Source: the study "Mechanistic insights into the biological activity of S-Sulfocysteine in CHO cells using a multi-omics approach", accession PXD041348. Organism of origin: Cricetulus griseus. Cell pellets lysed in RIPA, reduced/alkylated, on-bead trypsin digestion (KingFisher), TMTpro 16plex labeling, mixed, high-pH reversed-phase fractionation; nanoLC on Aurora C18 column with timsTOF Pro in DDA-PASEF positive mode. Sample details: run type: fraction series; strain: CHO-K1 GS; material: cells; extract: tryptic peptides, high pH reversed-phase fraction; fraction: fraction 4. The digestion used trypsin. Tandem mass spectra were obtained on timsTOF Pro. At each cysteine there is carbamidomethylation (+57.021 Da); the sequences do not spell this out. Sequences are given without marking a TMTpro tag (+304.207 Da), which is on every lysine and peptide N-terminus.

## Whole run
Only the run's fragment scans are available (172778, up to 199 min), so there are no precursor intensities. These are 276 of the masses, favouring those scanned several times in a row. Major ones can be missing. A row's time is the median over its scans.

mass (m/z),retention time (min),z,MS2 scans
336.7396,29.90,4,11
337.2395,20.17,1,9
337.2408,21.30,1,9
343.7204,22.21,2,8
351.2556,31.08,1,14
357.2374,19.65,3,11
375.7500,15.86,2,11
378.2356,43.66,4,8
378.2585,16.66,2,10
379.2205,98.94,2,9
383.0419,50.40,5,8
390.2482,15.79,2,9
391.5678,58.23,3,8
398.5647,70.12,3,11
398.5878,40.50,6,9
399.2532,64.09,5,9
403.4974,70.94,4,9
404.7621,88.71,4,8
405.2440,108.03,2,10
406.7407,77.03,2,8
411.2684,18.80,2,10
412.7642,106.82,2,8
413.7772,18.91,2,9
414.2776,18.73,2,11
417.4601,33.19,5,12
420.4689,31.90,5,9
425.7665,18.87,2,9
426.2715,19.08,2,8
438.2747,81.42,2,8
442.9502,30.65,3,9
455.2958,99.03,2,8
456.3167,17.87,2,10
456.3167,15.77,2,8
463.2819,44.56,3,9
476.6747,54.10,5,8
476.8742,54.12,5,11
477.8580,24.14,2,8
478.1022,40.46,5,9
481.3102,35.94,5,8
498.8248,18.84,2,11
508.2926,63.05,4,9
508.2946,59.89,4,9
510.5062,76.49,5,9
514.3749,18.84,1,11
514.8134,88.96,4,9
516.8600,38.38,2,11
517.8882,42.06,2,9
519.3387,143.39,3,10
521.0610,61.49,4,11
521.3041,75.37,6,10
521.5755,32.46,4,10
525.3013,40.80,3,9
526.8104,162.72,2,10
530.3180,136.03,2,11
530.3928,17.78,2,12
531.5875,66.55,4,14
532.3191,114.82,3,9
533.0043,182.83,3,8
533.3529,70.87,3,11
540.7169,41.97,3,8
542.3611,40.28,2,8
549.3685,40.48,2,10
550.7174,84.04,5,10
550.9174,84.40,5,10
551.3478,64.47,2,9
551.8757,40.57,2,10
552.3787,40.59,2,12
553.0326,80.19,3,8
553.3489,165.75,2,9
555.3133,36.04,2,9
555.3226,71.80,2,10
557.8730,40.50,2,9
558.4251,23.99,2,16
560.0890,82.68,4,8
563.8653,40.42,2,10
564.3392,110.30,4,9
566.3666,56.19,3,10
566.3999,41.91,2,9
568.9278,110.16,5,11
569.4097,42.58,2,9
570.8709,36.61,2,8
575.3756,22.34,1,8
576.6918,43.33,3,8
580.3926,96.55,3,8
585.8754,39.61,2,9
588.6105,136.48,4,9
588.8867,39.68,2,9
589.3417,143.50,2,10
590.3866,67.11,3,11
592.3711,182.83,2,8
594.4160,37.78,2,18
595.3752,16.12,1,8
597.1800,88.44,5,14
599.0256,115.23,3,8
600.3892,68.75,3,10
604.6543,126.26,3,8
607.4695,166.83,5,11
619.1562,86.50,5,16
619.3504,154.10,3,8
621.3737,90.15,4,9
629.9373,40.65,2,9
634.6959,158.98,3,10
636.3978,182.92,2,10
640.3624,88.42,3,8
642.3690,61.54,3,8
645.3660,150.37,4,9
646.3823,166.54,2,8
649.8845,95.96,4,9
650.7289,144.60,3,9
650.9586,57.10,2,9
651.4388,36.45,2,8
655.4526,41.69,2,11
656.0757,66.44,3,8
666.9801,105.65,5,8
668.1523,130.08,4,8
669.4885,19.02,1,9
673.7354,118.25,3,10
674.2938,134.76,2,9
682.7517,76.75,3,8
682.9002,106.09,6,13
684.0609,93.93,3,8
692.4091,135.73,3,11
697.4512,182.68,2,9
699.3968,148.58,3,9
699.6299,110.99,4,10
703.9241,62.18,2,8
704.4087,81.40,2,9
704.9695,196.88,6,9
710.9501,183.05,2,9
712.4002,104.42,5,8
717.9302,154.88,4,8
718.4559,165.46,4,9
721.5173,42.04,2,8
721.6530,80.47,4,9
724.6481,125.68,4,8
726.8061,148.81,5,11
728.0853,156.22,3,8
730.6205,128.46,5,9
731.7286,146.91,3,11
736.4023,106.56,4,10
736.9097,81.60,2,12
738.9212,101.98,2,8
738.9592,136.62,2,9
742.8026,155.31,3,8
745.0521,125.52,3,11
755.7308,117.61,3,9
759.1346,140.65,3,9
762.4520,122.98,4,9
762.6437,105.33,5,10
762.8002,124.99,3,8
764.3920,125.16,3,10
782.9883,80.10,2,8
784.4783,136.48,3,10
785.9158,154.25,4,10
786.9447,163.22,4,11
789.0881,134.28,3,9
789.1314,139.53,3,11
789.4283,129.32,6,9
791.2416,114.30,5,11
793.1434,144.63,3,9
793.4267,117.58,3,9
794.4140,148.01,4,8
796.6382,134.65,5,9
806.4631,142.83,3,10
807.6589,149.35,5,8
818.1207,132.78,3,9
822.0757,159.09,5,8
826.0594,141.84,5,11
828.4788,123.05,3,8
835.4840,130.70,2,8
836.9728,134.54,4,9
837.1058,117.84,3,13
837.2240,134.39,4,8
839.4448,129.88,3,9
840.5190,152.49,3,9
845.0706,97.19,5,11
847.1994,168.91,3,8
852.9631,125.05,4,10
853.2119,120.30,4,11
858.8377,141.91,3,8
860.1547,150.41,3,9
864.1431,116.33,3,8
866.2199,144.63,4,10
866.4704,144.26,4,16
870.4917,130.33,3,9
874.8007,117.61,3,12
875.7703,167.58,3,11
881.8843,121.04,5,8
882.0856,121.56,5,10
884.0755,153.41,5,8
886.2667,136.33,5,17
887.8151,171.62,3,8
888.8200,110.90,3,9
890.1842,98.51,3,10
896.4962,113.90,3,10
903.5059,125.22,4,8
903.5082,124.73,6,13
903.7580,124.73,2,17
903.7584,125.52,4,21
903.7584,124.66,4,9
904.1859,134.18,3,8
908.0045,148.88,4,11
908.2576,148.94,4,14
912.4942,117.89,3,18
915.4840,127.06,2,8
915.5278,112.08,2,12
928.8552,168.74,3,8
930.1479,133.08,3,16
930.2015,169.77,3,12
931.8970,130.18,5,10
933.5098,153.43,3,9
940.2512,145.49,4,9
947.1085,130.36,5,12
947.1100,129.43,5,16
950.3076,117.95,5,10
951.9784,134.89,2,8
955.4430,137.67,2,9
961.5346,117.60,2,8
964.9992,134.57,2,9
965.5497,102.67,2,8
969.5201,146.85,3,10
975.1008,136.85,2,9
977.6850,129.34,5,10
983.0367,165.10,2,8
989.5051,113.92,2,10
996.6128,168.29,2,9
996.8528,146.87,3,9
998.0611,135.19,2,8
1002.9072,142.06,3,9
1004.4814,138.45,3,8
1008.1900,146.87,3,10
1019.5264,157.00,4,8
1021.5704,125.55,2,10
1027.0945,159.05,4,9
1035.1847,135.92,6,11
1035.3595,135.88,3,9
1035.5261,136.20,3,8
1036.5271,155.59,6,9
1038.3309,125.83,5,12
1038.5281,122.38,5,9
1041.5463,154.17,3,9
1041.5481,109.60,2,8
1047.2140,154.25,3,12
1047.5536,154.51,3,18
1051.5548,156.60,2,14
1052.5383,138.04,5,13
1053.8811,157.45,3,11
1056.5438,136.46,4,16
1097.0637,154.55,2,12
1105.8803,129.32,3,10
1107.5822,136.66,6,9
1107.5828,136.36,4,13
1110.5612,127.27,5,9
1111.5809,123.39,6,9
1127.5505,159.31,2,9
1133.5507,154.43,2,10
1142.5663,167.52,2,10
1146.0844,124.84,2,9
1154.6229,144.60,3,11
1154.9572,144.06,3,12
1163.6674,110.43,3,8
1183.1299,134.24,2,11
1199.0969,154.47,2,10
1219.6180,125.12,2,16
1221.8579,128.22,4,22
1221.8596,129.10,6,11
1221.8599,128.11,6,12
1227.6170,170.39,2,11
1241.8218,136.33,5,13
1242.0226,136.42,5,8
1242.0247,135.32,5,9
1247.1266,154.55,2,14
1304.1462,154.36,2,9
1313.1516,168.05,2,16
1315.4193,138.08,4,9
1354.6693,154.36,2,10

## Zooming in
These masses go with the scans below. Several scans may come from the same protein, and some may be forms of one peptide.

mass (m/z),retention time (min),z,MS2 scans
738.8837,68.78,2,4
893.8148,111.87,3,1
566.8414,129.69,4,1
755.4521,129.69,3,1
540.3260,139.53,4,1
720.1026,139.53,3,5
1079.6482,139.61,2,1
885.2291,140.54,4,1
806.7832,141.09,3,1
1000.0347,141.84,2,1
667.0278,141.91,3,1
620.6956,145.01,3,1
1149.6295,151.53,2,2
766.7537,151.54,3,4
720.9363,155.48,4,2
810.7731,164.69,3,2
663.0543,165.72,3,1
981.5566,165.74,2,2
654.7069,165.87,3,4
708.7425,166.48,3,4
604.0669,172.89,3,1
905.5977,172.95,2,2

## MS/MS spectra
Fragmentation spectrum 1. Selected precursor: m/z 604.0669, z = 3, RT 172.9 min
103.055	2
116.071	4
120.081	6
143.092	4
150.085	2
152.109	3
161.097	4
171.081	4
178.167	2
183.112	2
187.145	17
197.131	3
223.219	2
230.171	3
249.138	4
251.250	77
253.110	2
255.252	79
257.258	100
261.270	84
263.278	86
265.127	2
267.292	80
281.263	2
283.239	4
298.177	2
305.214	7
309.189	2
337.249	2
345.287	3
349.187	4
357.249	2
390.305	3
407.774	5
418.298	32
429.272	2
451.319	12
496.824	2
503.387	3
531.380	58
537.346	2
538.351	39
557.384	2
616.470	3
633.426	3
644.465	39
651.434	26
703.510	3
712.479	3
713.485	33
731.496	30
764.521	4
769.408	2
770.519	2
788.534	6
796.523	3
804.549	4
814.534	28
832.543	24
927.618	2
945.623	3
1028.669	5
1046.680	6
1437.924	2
Possible peptides:
1. LLLSTLTLLSK [99%]
Protein: Glucosamine 6-phosphate N-acetyltransferase (Gnpnat1, G3I6H6)
Interpreted peaks: y1 = 451.319 | y2 = 538.351 | y3 = 651.434 | y4 = 764.521 | b1 = 418.298 | b2 = 531.380 | b3 = 644.465 | b4 = 731.496 | b5 = 832.543 | b6 = 945.623 | b7 = 1046.680 | y3-H2O = 633.426 | b4-H2O = 713.485 | b5-H2O = 814.534 | b6-H2O = 927.618 | b7-H2O = 1028.669 | a1 = 390.305 | a2 = 503.387 | a3 = 616.470 | a5 = 804.549 | int(TLTL) = 429.272 | intact tag = 305.214

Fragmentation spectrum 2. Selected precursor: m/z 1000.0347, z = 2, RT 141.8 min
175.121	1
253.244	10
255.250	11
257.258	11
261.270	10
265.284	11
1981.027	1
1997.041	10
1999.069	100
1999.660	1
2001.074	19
Possible peptides:
1. TFDTFCPLGPALVTR [60%]
Protein: Fumarylacetoacetate hydrolase domain-containing protein 2A isoform X1 (Fahd2a, A0A9J7H4Y1), if the peptide is right
Interpreted peaks: y1 = 175.121 | parent = 1999.069

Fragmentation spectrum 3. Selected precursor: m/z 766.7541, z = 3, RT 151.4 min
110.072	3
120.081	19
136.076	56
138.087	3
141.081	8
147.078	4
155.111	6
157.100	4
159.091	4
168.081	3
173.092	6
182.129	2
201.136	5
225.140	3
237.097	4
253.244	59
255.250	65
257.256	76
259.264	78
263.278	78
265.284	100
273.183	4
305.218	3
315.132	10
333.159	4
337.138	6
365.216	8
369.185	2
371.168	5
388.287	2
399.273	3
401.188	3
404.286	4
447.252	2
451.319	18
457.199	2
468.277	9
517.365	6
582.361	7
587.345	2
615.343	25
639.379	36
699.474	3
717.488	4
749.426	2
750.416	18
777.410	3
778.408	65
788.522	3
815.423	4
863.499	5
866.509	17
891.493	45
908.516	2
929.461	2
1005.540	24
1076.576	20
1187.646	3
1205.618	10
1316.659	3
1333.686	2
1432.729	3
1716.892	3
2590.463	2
Possible peptides:
1. YFYINAEQVVQGMK [99%]
Protein: Thioredoxin domain-containing protein 12 (Txndc12, A0A8C2QLA1)
Interpreted peaks: y1 = 451.319 | y2 = 582.361 | y3 = 639.379 | y5 = 866.509 | b1 = 468.277 | b2 = 615.343 | b3 = 778.408 | b4 = 891.493 | b5 = 1005.540 | b6 = 1076.576 | b7 = 1205.618 | b8 = 1333.686 | b9 = 1432.729 | b12 = 1716.892 | y4-H2O = 749.426 | b8-NH3 = 1316.659 | a2 = 587.345 | a3 = 750.416 | a4 = 863.499 | int(NAE) = 315.132 | imm(F) = 120.081 | imm(Y) = 136.076

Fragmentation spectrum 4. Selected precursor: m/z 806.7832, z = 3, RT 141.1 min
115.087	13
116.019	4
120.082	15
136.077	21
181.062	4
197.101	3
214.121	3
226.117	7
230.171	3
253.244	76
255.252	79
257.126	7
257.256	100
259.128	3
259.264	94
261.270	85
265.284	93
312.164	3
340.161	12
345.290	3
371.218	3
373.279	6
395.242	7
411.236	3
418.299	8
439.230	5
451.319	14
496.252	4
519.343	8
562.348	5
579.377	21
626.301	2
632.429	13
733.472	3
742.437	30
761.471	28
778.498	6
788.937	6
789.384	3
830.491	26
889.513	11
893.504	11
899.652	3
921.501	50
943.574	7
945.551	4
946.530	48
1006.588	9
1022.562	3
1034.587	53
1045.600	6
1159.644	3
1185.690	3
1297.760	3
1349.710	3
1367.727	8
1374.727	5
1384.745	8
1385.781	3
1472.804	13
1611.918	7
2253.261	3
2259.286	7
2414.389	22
Possible peptides:
1. ITLECLPQNVGFYQK [99%]
Protein: Glucosamine 6-phosphate N-acetyltransferase (Gnpnat1, G3I6H6)
Interpreted peaks: y1 = 451.319 | y2 = 579.377 | y3 = 742.437 | y4 = 889.513 | y5 = 946.530 | y6 = 1045.600 | y7 = 1159.644 | y9 = 1384.745 | b1 = 418.299 | b2 = 519.343 | b3 = 632.429 | b4 = 761.471 | b5 = 921.501 | b6 = 1034.587 | b10 = 1472.804 | y2-NH3 = 562.348 | y9-NH3 = 1367.727 | a4 = 733.472 | a5 = 893.504 | a6 = 1006.588 | int(PQN) = 340.161 | int(PQNV) = 439.230 | int(PQNVG) = 496.252 | imm(F) = 120.082 | imm(Y) = 136.077

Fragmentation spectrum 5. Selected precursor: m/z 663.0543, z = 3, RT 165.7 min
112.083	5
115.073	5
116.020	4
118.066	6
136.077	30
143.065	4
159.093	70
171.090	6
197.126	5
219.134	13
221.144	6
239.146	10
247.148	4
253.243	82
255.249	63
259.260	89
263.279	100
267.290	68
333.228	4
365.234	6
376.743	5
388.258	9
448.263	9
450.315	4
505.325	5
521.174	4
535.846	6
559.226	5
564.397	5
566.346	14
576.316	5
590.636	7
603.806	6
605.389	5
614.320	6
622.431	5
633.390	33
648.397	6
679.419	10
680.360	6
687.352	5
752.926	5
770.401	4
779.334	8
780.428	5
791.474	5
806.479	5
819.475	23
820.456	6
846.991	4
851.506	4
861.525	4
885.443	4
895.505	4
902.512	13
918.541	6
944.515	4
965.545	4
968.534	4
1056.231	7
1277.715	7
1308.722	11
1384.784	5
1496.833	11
Possible peptides: unknown

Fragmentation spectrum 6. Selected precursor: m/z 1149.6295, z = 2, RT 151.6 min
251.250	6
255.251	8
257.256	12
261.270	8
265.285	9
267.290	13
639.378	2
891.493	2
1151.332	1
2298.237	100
Possible peptides:
1. YFYINAEQVVQGMK [60%]
Protein: Thioredoxin domain-containing protein 12 (Txndc12, A0A8C2QLA1), if the peptide is right
Interpreted peaks: y3 = 639.378 | b4 = 891.493 | parent = 2298.237

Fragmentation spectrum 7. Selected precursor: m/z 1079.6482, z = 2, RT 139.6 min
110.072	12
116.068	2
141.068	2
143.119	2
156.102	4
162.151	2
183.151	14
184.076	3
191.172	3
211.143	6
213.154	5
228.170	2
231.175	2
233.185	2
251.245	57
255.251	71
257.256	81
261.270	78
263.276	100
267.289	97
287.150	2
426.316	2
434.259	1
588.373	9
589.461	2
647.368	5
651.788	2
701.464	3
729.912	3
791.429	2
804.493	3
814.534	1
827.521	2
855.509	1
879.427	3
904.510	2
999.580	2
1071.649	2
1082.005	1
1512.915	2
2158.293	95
Possible peptides:
1. EAAASGLPLMVIIHK [90%]
Protein: Thioredoxin domain-containing protein 12 (Txndc12, A0A8C2QLA1)
Interpreted peaks: y2 = 588.373 | y3 = 701.464 | y4 = 814.534 | y13^2+ = 827.521 | b1 = 434.259 | b4 = 647.368 | b6 = 791.429 | b7 = 904.510 | parent = 2158.293 | imm(H) = 110.072

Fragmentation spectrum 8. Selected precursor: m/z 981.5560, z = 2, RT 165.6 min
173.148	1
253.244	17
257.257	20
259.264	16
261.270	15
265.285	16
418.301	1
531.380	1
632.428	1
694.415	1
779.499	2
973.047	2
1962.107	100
Possible peptides:
1. LLTFMGMAVENK [90%]
Protein: Eukaryotic translation initiation factor 3 subunit M (Eif3m, G3GZB1)
Interpreted peaks: y3 = 694.415 | b1 = 418.301 | b2 = 531.380 | b3 = 632.428 | b4 = 779.499 | parent-NH3^2+ = 973.047 | parent = 1962.107

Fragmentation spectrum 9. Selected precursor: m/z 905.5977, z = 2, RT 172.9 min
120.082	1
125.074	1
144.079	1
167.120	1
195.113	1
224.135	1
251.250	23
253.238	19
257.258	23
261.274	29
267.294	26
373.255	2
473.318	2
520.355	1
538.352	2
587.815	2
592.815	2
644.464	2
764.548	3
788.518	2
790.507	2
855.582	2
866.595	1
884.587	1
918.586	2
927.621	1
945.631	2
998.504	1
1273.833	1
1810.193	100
Same neutral mass as scan 1, in a different charge state and at about the same time. The peaks in common include scan 1's b3, b6 and y2.
Possible peptides:
1. LLLSTLTLLSK [90%]
Protein: Glucosamine 6-phosphate N-acetyltransferase (Gnpnat1, G3I6H6)
Interpreted peaks: y2 = 538.352 | b3 = 644.464 | b6 = 945.631 | b6-H2O = 927.621 | parent = 1810.193

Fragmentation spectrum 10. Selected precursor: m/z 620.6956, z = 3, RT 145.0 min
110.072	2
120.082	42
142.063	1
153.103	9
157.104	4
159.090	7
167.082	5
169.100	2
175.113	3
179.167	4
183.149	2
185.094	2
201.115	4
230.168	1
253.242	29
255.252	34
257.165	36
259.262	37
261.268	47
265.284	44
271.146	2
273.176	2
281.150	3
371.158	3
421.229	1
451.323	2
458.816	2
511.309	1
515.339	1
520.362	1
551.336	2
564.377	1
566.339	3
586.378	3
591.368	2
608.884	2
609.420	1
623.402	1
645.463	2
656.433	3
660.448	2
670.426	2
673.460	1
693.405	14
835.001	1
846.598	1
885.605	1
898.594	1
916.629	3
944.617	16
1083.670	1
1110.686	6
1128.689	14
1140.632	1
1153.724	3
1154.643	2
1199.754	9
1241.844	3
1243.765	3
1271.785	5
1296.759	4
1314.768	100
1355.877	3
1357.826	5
Possible peptides: no peptide assigned

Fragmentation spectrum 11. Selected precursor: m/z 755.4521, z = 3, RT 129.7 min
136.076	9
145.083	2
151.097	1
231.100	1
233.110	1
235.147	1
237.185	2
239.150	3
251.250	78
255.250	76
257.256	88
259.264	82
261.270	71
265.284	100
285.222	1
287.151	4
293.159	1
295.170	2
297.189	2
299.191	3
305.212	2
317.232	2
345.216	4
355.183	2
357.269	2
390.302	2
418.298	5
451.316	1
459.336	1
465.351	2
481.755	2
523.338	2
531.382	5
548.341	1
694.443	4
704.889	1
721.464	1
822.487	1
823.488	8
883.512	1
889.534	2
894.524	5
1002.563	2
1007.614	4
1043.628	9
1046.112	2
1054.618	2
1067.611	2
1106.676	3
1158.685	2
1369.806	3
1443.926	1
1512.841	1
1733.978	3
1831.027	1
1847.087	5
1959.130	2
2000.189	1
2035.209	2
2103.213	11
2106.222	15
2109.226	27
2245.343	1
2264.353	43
Possible peptides:
1. LLYEALVDCKK [90%]
Protein: Eukaryotic translation initiation factor 3 subunit M (Eif3m, G3GZB1)
Interpreted peaks: y1 = 451.316 | y4 = 1158.685 | y9 = 1733.978 | y10 = 1847.087 | b1 = 418.298 | b2 = 531.382 | b3 = 694.443 | b4 = 823.488 | b5 = 894.524 | b6 = 1007.614 | b7 = 1106.676 | a1 = 390.302 | parent = 2264.353 | imm(Y) = 136.076 | intact tag = 305.212

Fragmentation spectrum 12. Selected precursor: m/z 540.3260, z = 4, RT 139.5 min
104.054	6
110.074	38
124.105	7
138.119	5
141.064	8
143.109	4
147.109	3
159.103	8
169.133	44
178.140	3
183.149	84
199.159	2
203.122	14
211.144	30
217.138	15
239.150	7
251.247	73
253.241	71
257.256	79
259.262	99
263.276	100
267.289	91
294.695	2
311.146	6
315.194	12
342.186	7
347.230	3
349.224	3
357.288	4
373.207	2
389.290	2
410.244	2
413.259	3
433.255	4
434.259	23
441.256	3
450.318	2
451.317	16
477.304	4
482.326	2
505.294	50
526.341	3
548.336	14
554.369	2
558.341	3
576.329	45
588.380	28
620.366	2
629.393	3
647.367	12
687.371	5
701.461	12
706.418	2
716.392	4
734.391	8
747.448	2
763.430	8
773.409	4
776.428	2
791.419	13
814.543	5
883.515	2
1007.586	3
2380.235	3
Same neutral mass as scan 7, in a different charge state and at about the same time. Shared peaks include scan 7's b1, b4, b6, y2, y3 and y4.
Possible peptides:
1. EAAASGLPLMVIIHK [99%]
Protein: Thioredoxin domain-containing protein 12 (Txndc12, A0A8C2QLA1)
Interpreted peaks: y1 = 451.317 | y2 = 588.380 | y2^2+ = 294.695 | y3 = 701.461 | y4 = 814.543 | b1 = 434.259 | b2 = 505.294 | b3 = 576.329 | b4 = 647.367 | b5 = 734.391 | b6 = 791.419 | b5-H2O = 716.392 | b6-H2O = 773.409 | a2 = 477.304 | a3 = 548.336 | a6 = 763.430 | int(PLM) = 342.186 | imm(M) = 104.054 | imm(H) = 110.074

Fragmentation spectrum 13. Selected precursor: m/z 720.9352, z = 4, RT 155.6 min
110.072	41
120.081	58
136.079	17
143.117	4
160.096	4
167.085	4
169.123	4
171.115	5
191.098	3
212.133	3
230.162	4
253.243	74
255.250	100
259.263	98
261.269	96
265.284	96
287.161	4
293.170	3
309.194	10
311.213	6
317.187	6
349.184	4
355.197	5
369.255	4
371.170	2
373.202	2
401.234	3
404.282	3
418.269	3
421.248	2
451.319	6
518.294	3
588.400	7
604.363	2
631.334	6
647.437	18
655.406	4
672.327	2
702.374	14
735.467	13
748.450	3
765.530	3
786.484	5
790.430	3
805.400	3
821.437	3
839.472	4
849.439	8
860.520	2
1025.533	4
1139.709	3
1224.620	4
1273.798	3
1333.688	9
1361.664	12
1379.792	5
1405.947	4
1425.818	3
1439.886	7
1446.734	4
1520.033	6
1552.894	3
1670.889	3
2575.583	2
Possible peptides:
1. DPNAFLFDHLLTLKPVK [90%]
Protein: Eukaryotic translation initiation factor 3 subunit M (Eif3m, G3GZB1)
Interpreted peaks: y1 = 451.319 | y3 = 647.437 | y8 = 1520.033 | b3 = 631.334 | b4 = 702.374 | b5 = 849.439 | b8 = 1224.620 | b9 = 1361.664 | y5-NH3^2+ = 588.400 | b9-H2O^2+ = 672.327 | b12-H2O = 1670.889 | a9 = 1333.688 | imm(H) = 110.072 | imm(F) = 120.081

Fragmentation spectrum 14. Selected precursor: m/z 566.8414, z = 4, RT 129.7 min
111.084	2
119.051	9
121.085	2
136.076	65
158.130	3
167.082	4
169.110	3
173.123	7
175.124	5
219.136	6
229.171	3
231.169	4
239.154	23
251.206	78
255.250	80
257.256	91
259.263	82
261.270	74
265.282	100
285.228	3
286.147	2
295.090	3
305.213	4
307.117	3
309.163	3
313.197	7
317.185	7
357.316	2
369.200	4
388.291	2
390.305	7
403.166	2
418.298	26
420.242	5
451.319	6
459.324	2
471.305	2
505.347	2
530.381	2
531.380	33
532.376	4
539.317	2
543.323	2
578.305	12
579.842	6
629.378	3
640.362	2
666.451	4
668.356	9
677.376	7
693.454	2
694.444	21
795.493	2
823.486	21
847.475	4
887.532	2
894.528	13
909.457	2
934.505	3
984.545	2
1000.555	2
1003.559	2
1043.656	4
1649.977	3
Same neutral mass as scan 11, at another charge and at about the same time. The peaks in common include scan 11's b1, b2, b3, b4, b5 and y1.
Possible peptides:
1. LLYEALVDCKK [99%]
Protein: Eukaryotic translation initiation factor 3 subunit M (Eif3m, G3GZB1)
Interpreted peaks: y1 = 451.319 | y3 = 1043.656 | y4^2+ = 579.842 | y5^2+ = 629.378 | b1 = 418.298 | b2 = 531.380 | b3 = 694.444 | b4 = 823.486 | b5 = 894.528 | a1 = 390.305 | a3 = 666.451 | a4 = 795.493 | imm(Y) = 136.076 | intact tag = 305.213
Further peaks fit a co-eluting peptide: DFTPSGIVGAFQR (3+, m/z 566.98): y5 = 578.305 | b3 = 668.356 | y6 = 677.376 | y8 = 847.475 | b6 = 909.457 | y9 = 934.505

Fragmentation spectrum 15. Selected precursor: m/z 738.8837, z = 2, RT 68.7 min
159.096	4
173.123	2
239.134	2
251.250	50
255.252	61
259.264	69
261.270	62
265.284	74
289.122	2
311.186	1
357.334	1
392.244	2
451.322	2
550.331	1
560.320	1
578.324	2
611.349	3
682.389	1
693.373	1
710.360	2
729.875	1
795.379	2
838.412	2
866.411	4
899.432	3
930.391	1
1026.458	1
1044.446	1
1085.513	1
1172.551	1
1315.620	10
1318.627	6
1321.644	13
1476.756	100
Possible peptides:
1. SWCGACK [90%]
Protein: Thioredoxin domain-containing protein 12 (Txndc12, A0A8C2QLA1)
Interpreted peaks: y1 = 451.322 | y2 = 611.349 | y3 = 682.389 | y5 = 899.432 | y6 = 1085.513 | b1 = 392.244 | b2 = 578.324 | b4 = 795.379 | b5 = 866.411 | b6 = 1026.458 | b2-H2O = 560.320 | a2 = 550.331 | a3 = 710.360 | a5 = 838.412 | parent-H2O^2+ = 729.875 | parent = 1476.756

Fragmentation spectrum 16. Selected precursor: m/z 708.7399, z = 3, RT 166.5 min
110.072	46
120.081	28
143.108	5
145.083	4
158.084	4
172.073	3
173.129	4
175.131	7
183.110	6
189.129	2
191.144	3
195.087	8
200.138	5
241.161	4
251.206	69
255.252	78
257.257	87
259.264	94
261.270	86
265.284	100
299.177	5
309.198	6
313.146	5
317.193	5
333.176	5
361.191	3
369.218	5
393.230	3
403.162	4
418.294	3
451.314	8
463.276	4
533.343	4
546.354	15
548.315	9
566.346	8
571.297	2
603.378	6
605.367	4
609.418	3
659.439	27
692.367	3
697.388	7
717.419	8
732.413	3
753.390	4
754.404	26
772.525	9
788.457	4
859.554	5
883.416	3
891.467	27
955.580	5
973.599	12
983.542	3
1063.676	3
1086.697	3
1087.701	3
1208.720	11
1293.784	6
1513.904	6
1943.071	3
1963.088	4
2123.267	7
Possible peptides:
1. LQLLSNLFHGMDK [99%]
Protein: Eukaryotic translation initiation factor 3 subunit M (Eif3m, G3GZB1)
Interpreted peaks: y1 = 451.314 | y2 = 566.346 | y3 = 697.388 | y4 = 754.404 | y5 = 891.467 | b1 = 418.294 | b2 = 546.354 | b3 = 659.439 | b4 = 772.525 | b5 = 859.554 | b6 = 973.599 | b7 = 1086.697 | b6-H2O = 955.580 | imm(H) = 110.072 | imm(F) = 120.081 | b7 isotope = 1087.701

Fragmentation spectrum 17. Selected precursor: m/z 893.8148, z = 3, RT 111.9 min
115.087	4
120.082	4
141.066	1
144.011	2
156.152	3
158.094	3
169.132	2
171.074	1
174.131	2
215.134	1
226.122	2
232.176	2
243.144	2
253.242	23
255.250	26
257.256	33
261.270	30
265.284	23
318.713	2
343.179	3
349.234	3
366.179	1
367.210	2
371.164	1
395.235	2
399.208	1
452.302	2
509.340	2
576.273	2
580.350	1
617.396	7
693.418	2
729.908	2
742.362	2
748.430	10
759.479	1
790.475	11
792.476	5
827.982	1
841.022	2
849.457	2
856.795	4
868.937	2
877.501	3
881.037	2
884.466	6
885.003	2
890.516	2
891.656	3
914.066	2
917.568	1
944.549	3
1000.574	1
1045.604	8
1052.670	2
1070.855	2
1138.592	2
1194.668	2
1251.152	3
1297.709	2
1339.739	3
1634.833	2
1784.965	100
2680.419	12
Possible peptides:
1. QALMPVTPQASICTSPGQGK [90%]
Protein: Serine/threonine-protein kinase (Prkd3, G3HX91)
Interpreted peaks: y4 = 693.418 | y5 = 790.475 | y6 = 877.501 | y8 = 1138.592 | y13 = 1634.833 | b3 = 617.396 | b4 = 748.430 | b6 = 944.549 | b7 = 1045.604 | b14-H2O = 1784.965

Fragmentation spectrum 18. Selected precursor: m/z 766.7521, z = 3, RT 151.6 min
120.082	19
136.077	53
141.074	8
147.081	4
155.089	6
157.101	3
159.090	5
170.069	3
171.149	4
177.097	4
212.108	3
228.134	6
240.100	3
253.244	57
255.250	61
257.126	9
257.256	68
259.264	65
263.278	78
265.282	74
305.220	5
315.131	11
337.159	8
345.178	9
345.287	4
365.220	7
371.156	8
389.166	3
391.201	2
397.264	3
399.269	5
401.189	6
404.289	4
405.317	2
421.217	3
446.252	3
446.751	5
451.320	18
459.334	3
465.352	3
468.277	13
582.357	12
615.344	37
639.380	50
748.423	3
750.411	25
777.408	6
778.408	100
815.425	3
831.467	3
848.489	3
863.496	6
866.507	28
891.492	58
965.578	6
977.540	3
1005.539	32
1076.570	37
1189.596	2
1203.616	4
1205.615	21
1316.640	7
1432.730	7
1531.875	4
The same precursor as scan 3 and at about the same time. The peaks in common include that scan's b5, b6, b7, b9, y1, y2, y3 and y5.
Possible peptides:
1. YFYINAEQVVQGMK [99%]
Protein: Thioredoxin domain-containing protein 12 (Txndc12, A0A8C2QLA1)
Interpreted peaks: y1 = 451.320 | y2 = 582.357 | y3 = 639.380 | y5 = 866.507 | y6 = 965.578 | b1 = 468.277 | b2 = 615.344 | b3 = 778.408 | b4 = 891.492 | b5 = 1005.539 | b6 = 1076.570 | b7 = 1205.615 | b9 = 1432.730 | b8-NH3 = 1316.640 | a3 = 750.411 | a4 = 863.496 | a5 = 977.540 | int(IN) = 228.134 | int(NAE) = 315.131 | imm(F) = 120.082 | imm(Y) = 136.077

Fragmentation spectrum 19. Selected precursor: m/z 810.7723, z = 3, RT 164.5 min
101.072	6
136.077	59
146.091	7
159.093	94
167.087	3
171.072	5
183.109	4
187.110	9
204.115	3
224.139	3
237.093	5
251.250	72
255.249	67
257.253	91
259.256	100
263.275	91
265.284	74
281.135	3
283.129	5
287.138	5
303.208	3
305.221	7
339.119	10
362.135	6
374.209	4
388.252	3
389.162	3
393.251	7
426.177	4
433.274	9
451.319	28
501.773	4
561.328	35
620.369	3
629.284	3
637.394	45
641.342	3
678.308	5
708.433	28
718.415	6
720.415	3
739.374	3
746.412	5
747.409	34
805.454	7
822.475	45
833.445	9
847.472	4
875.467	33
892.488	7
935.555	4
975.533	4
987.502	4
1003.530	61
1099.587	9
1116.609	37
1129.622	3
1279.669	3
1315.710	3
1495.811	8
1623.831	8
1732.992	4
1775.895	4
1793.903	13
Possible peptides:
1. QQWQQLYDTLNAWK [99%]
Protein: Eukaryotic translation initiation factor 3 subunit M (Eif3m, G3GZB1)
Interpreted peaks: y1 = 451.319 | y2 = 637.394 | y3 = 708.433 | y4 = 822.475 | y5 = 935.555 | b1 = 433.274 | b2 = 561.328 | b3 = 747.409 | b4 = 875.467 | b5 = 1003.530 | b6 = 1116.609 | b7 = 1279.669 | b12 = 1793.903 | y2-NH3 = 620.369 | y4-NH3 = 805.454 | y11-H2O^2+ = 833.445 | b6-NH3 = 1099.587 | b12-H2O = 1775.895 | a4 = 847.472 | a5 = 975.533 | imm(Q) = 101.072 | imm(Y) = 136.077 | imm(W) = 159.093

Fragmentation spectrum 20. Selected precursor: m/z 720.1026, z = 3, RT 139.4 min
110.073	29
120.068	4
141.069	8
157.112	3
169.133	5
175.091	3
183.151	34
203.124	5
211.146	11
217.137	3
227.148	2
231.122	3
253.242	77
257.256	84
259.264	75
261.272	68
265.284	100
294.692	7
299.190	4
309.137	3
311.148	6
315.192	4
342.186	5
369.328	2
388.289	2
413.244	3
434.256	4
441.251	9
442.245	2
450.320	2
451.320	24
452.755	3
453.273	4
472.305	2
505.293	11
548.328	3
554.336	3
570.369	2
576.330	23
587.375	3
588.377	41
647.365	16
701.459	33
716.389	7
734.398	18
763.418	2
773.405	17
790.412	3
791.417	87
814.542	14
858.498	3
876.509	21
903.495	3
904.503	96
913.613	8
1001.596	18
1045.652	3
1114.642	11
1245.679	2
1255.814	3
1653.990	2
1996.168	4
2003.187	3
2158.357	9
The same neutral mass as scan 7, in a different charge state and at about the same time. Recurring here: scan 7's b1, b4, b6, b7, y2, y3 and y4.
Possible peptides:
1. EAAASGLPLMVIIHK [99%]
Protein: Thioredoxin domain-containing protein 12 (Txndc12, A0A8C2QLA1)
Interpreted peaks: y1 = 451.320 | y2 = 588.377 | y2^2+ = 294.692 | y3 = 701.459 | y4 = 814.542 | y5 = 913.613 | y13 = 1653.990 | b1 = 434.256 | b2 = 505.293 | b3 = 576.330 | b4 = 647.365 | b5 = 734.398 | b6 = 791.417 | b7 = 904.503 | b9 = 1114.642 | b10 = 1245.679 | y2-H2O = 570.369 | b5-H2O = 716.389 | b6-H2O = 773.405 | a7 = 876.509 | int(PLM) = 342.186 | int(PLMV) = 441.251 | int(PLMVI) = 554.336 | imm(H) = 110.073

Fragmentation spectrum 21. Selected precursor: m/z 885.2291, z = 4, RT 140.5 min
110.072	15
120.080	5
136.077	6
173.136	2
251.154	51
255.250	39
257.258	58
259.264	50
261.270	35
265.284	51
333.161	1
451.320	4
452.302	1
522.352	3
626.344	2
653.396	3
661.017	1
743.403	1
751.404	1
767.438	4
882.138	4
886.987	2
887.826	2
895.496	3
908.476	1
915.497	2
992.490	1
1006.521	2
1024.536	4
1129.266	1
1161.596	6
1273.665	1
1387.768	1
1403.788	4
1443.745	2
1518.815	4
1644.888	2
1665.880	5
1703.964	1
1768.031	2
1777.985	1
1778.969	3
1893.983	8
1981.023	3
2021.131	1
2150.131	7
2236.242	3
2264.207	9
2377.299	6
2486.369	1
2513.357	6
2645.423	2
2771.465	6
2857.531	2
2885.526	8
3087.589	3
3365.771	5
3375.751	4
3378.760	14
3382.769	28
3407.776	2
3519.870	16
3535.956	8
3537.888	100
Possible peptides:
1. FYQNNKDFIDSLGLLHEQNMAK [99%]
Protein: Eukaryotic translation initiation factor 3 subunit M (Eif3m, G3GZB1)
Interpreted peaks: y1 = 451.320 | y2 = 522.352 | y3 = 653.396 | y4 = 767.438 | y5 = 895.496 | y6 = 1024.536 | y7 = 1161.596 | y9 = 1387.768 | y12 = 1644.888 | b3 = 743.403 | b6 = 1403.788 | b7 = 1518.815 | b8 = 1665.880 | b9 = 1778.969 | b10 = 1893.983 | b11 = 1981.023 | b14 = 2264.207 | b15 = 2377.299 | b18 = 2771.465 | b19 = 2885.526 | b21 = 3087.589 | y6-H2O = 1006.521 | b7-NH3^2+ = 751.404 | parent = 3537.888 | imm(H) = 110.072 | imm(F) = 120.080 | imm(Y) = 136.077

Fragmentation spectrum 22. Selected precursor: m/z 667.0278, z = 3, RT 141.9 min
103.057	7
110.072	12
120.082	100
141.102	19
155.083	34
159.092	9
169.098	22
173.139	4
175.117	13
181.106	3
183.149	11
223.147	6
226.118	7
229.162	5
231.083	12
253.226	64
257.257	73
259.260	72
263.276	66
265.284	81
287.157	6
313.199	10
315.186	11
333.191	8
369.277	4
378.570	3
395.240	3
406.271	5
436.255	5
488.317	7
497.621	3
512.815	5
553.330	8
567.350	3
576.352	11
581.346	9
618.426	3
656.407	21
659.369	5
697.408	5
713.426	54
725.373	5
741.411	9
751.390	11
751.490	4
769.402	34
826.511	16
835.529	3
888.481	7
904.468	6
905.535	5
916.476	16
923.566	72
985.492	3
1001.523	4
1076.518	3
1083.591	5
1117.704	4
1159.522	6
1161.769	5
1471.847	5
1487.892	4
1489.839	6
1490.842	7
Possible peptides:
1. TFDTFCPLGPALVTR [99%]
Protein: Fumarylacetoacetate hydrolase domain-containing protein 2A isoform X1 (Fahd2a, A0A9J7H4Y1)
Interpreted peaks: y1 = 175.117 | y4 = 488.317 | y6 = 656.407 | y7 = 713.426 | y8 = 826.511 | y9 = 923.566 | y10 = 1083.591 | b2 = 553.330 | b4 = 769.402 | b5 = 916.476 | b4-H2O = 751.390 | a4 = 741.411 | a5 = 888.481 | int(GPA) = 226.118 | int(PLGPA) = 436.255 | imm(F) = 120.082

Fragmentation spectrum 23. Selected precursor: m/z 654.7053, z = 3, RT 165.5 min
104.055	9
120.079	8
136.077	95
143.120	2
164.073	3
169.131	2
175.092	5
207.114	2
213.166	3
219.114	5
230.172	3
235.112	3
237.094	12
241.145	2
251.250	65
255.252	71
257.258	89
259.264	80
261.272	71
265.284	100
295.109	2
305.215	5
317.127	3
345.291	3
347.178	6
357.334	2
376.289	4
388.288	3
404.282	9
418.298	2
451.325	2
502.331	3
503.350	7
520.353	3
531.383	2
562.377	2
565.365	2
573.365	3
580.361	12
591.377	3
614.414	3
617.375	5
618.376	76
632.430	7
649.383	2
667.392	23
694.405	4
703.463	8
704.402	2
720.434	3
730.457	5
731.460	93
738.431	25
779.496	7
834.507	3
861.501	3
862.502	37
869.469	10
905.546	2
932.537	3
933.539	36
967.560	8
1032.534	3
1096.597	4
The same neutral mass as scan 8, in a different charge state and at about the same time. Recurring here: scan 8's b1, b2, b3, b4 and y3.
Possible peptides:
1. LLTFMGMAVENK [90%]
Protein: Eukaryotic translation initiation factor 3 subunit M (Eif3m, G3GZB1)
Interpreted peaks: y2 = 565.365 | y3 = 694.405 | b1 = 418.298 | b2 = 531.383 | b3 = 632.430 | b4 = 779.496 | b6 = 967.560 | b3-H2O = 614.414 | imm(M) = 104.055 | imm(F) = 120.079 | intact tag = 305.215
Further peaks fit a co-eluting peptide: VVDLMAYMASKE (3+, m/z 655.69): b2 = 503.350 | y2 = 580.361 | b3 = 618.376 | y3 = 667.392 | b4 = 731.460 | y4 = 738.431 | b5 = 862.502 | y5 = 869.469 | b6 = 933.539 | y6 = 1032.534 | b7 = 1096.597

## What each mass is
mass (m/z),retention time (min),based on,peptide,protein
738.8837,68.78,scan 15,SWCGACK,Txndc12
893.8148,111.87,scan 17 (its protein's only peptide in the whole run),QALMPVTPQASICTSPGQGK,Prkd3 (rests on one peptide)
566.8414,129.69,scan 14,LLYEALVDCKK,Eif3m
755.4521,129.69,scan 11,LLYEALVDCKK,Eif3m
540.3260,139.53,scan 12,EAAASGLPLMVIIHK,Txndc12
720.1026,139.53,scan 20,EAAASGLPLMVIIHK,Txndc12
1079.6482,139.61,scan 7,EAAASGLPLMVIIHK,Txndc12
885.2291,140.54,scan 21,FYQNNKDFIDSLGLLHEQNMAK,Eif3m
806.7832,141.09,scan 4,ITLECLPQNVGFYQK,Gnpnat1
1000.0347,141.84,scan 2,TFDTFCPLGPALVTR (uncertain),"Fahd2a, if the peptide is right"
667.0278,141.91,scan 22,TFDTFCPLGPALVTR,Fahd2a
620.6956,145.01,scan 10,not assigned,-
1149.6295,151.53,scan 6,YFYINAEQVVQGMK (uncertain),"Txndc12, if the peptide is right"
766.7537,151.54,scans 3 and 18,YFYINAEQVVQGMK,Txndc12
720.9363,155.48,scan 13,DPNAFLFDHLLTLKPVK,Eif3m
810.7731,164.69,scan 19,QQWQQLYDTLNAWK,Eif3m
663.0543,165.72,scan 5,not assigned,-
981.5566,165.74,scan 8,LLTFMGMAVENK,Eif3m
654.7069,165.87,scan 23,LLTFMGMAVENK,Eif3m
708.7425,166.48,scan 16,LQLLSNLFHGMDK,Eif3m
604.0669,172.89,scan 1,LLLSTLTLLSK,Gnpnat1
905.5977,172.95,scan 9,LLLSTLTLLSK,Gnpnat1

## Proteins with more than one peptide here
- Scans 1, 4 and 9: 2 peptides of Glucosamine 6-phosphate N-acetyltransferase (Gnpnat1, G3I6H6). These scans cover residues 136-146 and 153-167 of its 184 residues.
- Scans 3, 7, 12, 15, 18 and 20: 3 peptides of Thioredoxin domain-containing protein 12 (Txndc12, A0A8C2QLA1). These scans cover residues 47-68 and 137-150 of its 170 residues. Scan 6 may belong here too.
- Scans 8, 11, 13, 14, 16, 19, 21 and 23: 6 peptides of Eukaryotic translation initiation factor 3 subunit M (Eif3m, G3GZB1). These scans cover residues 103-115, 167-177, 214-230, 255-276, 279-290 and 345-358 of its 374 residues.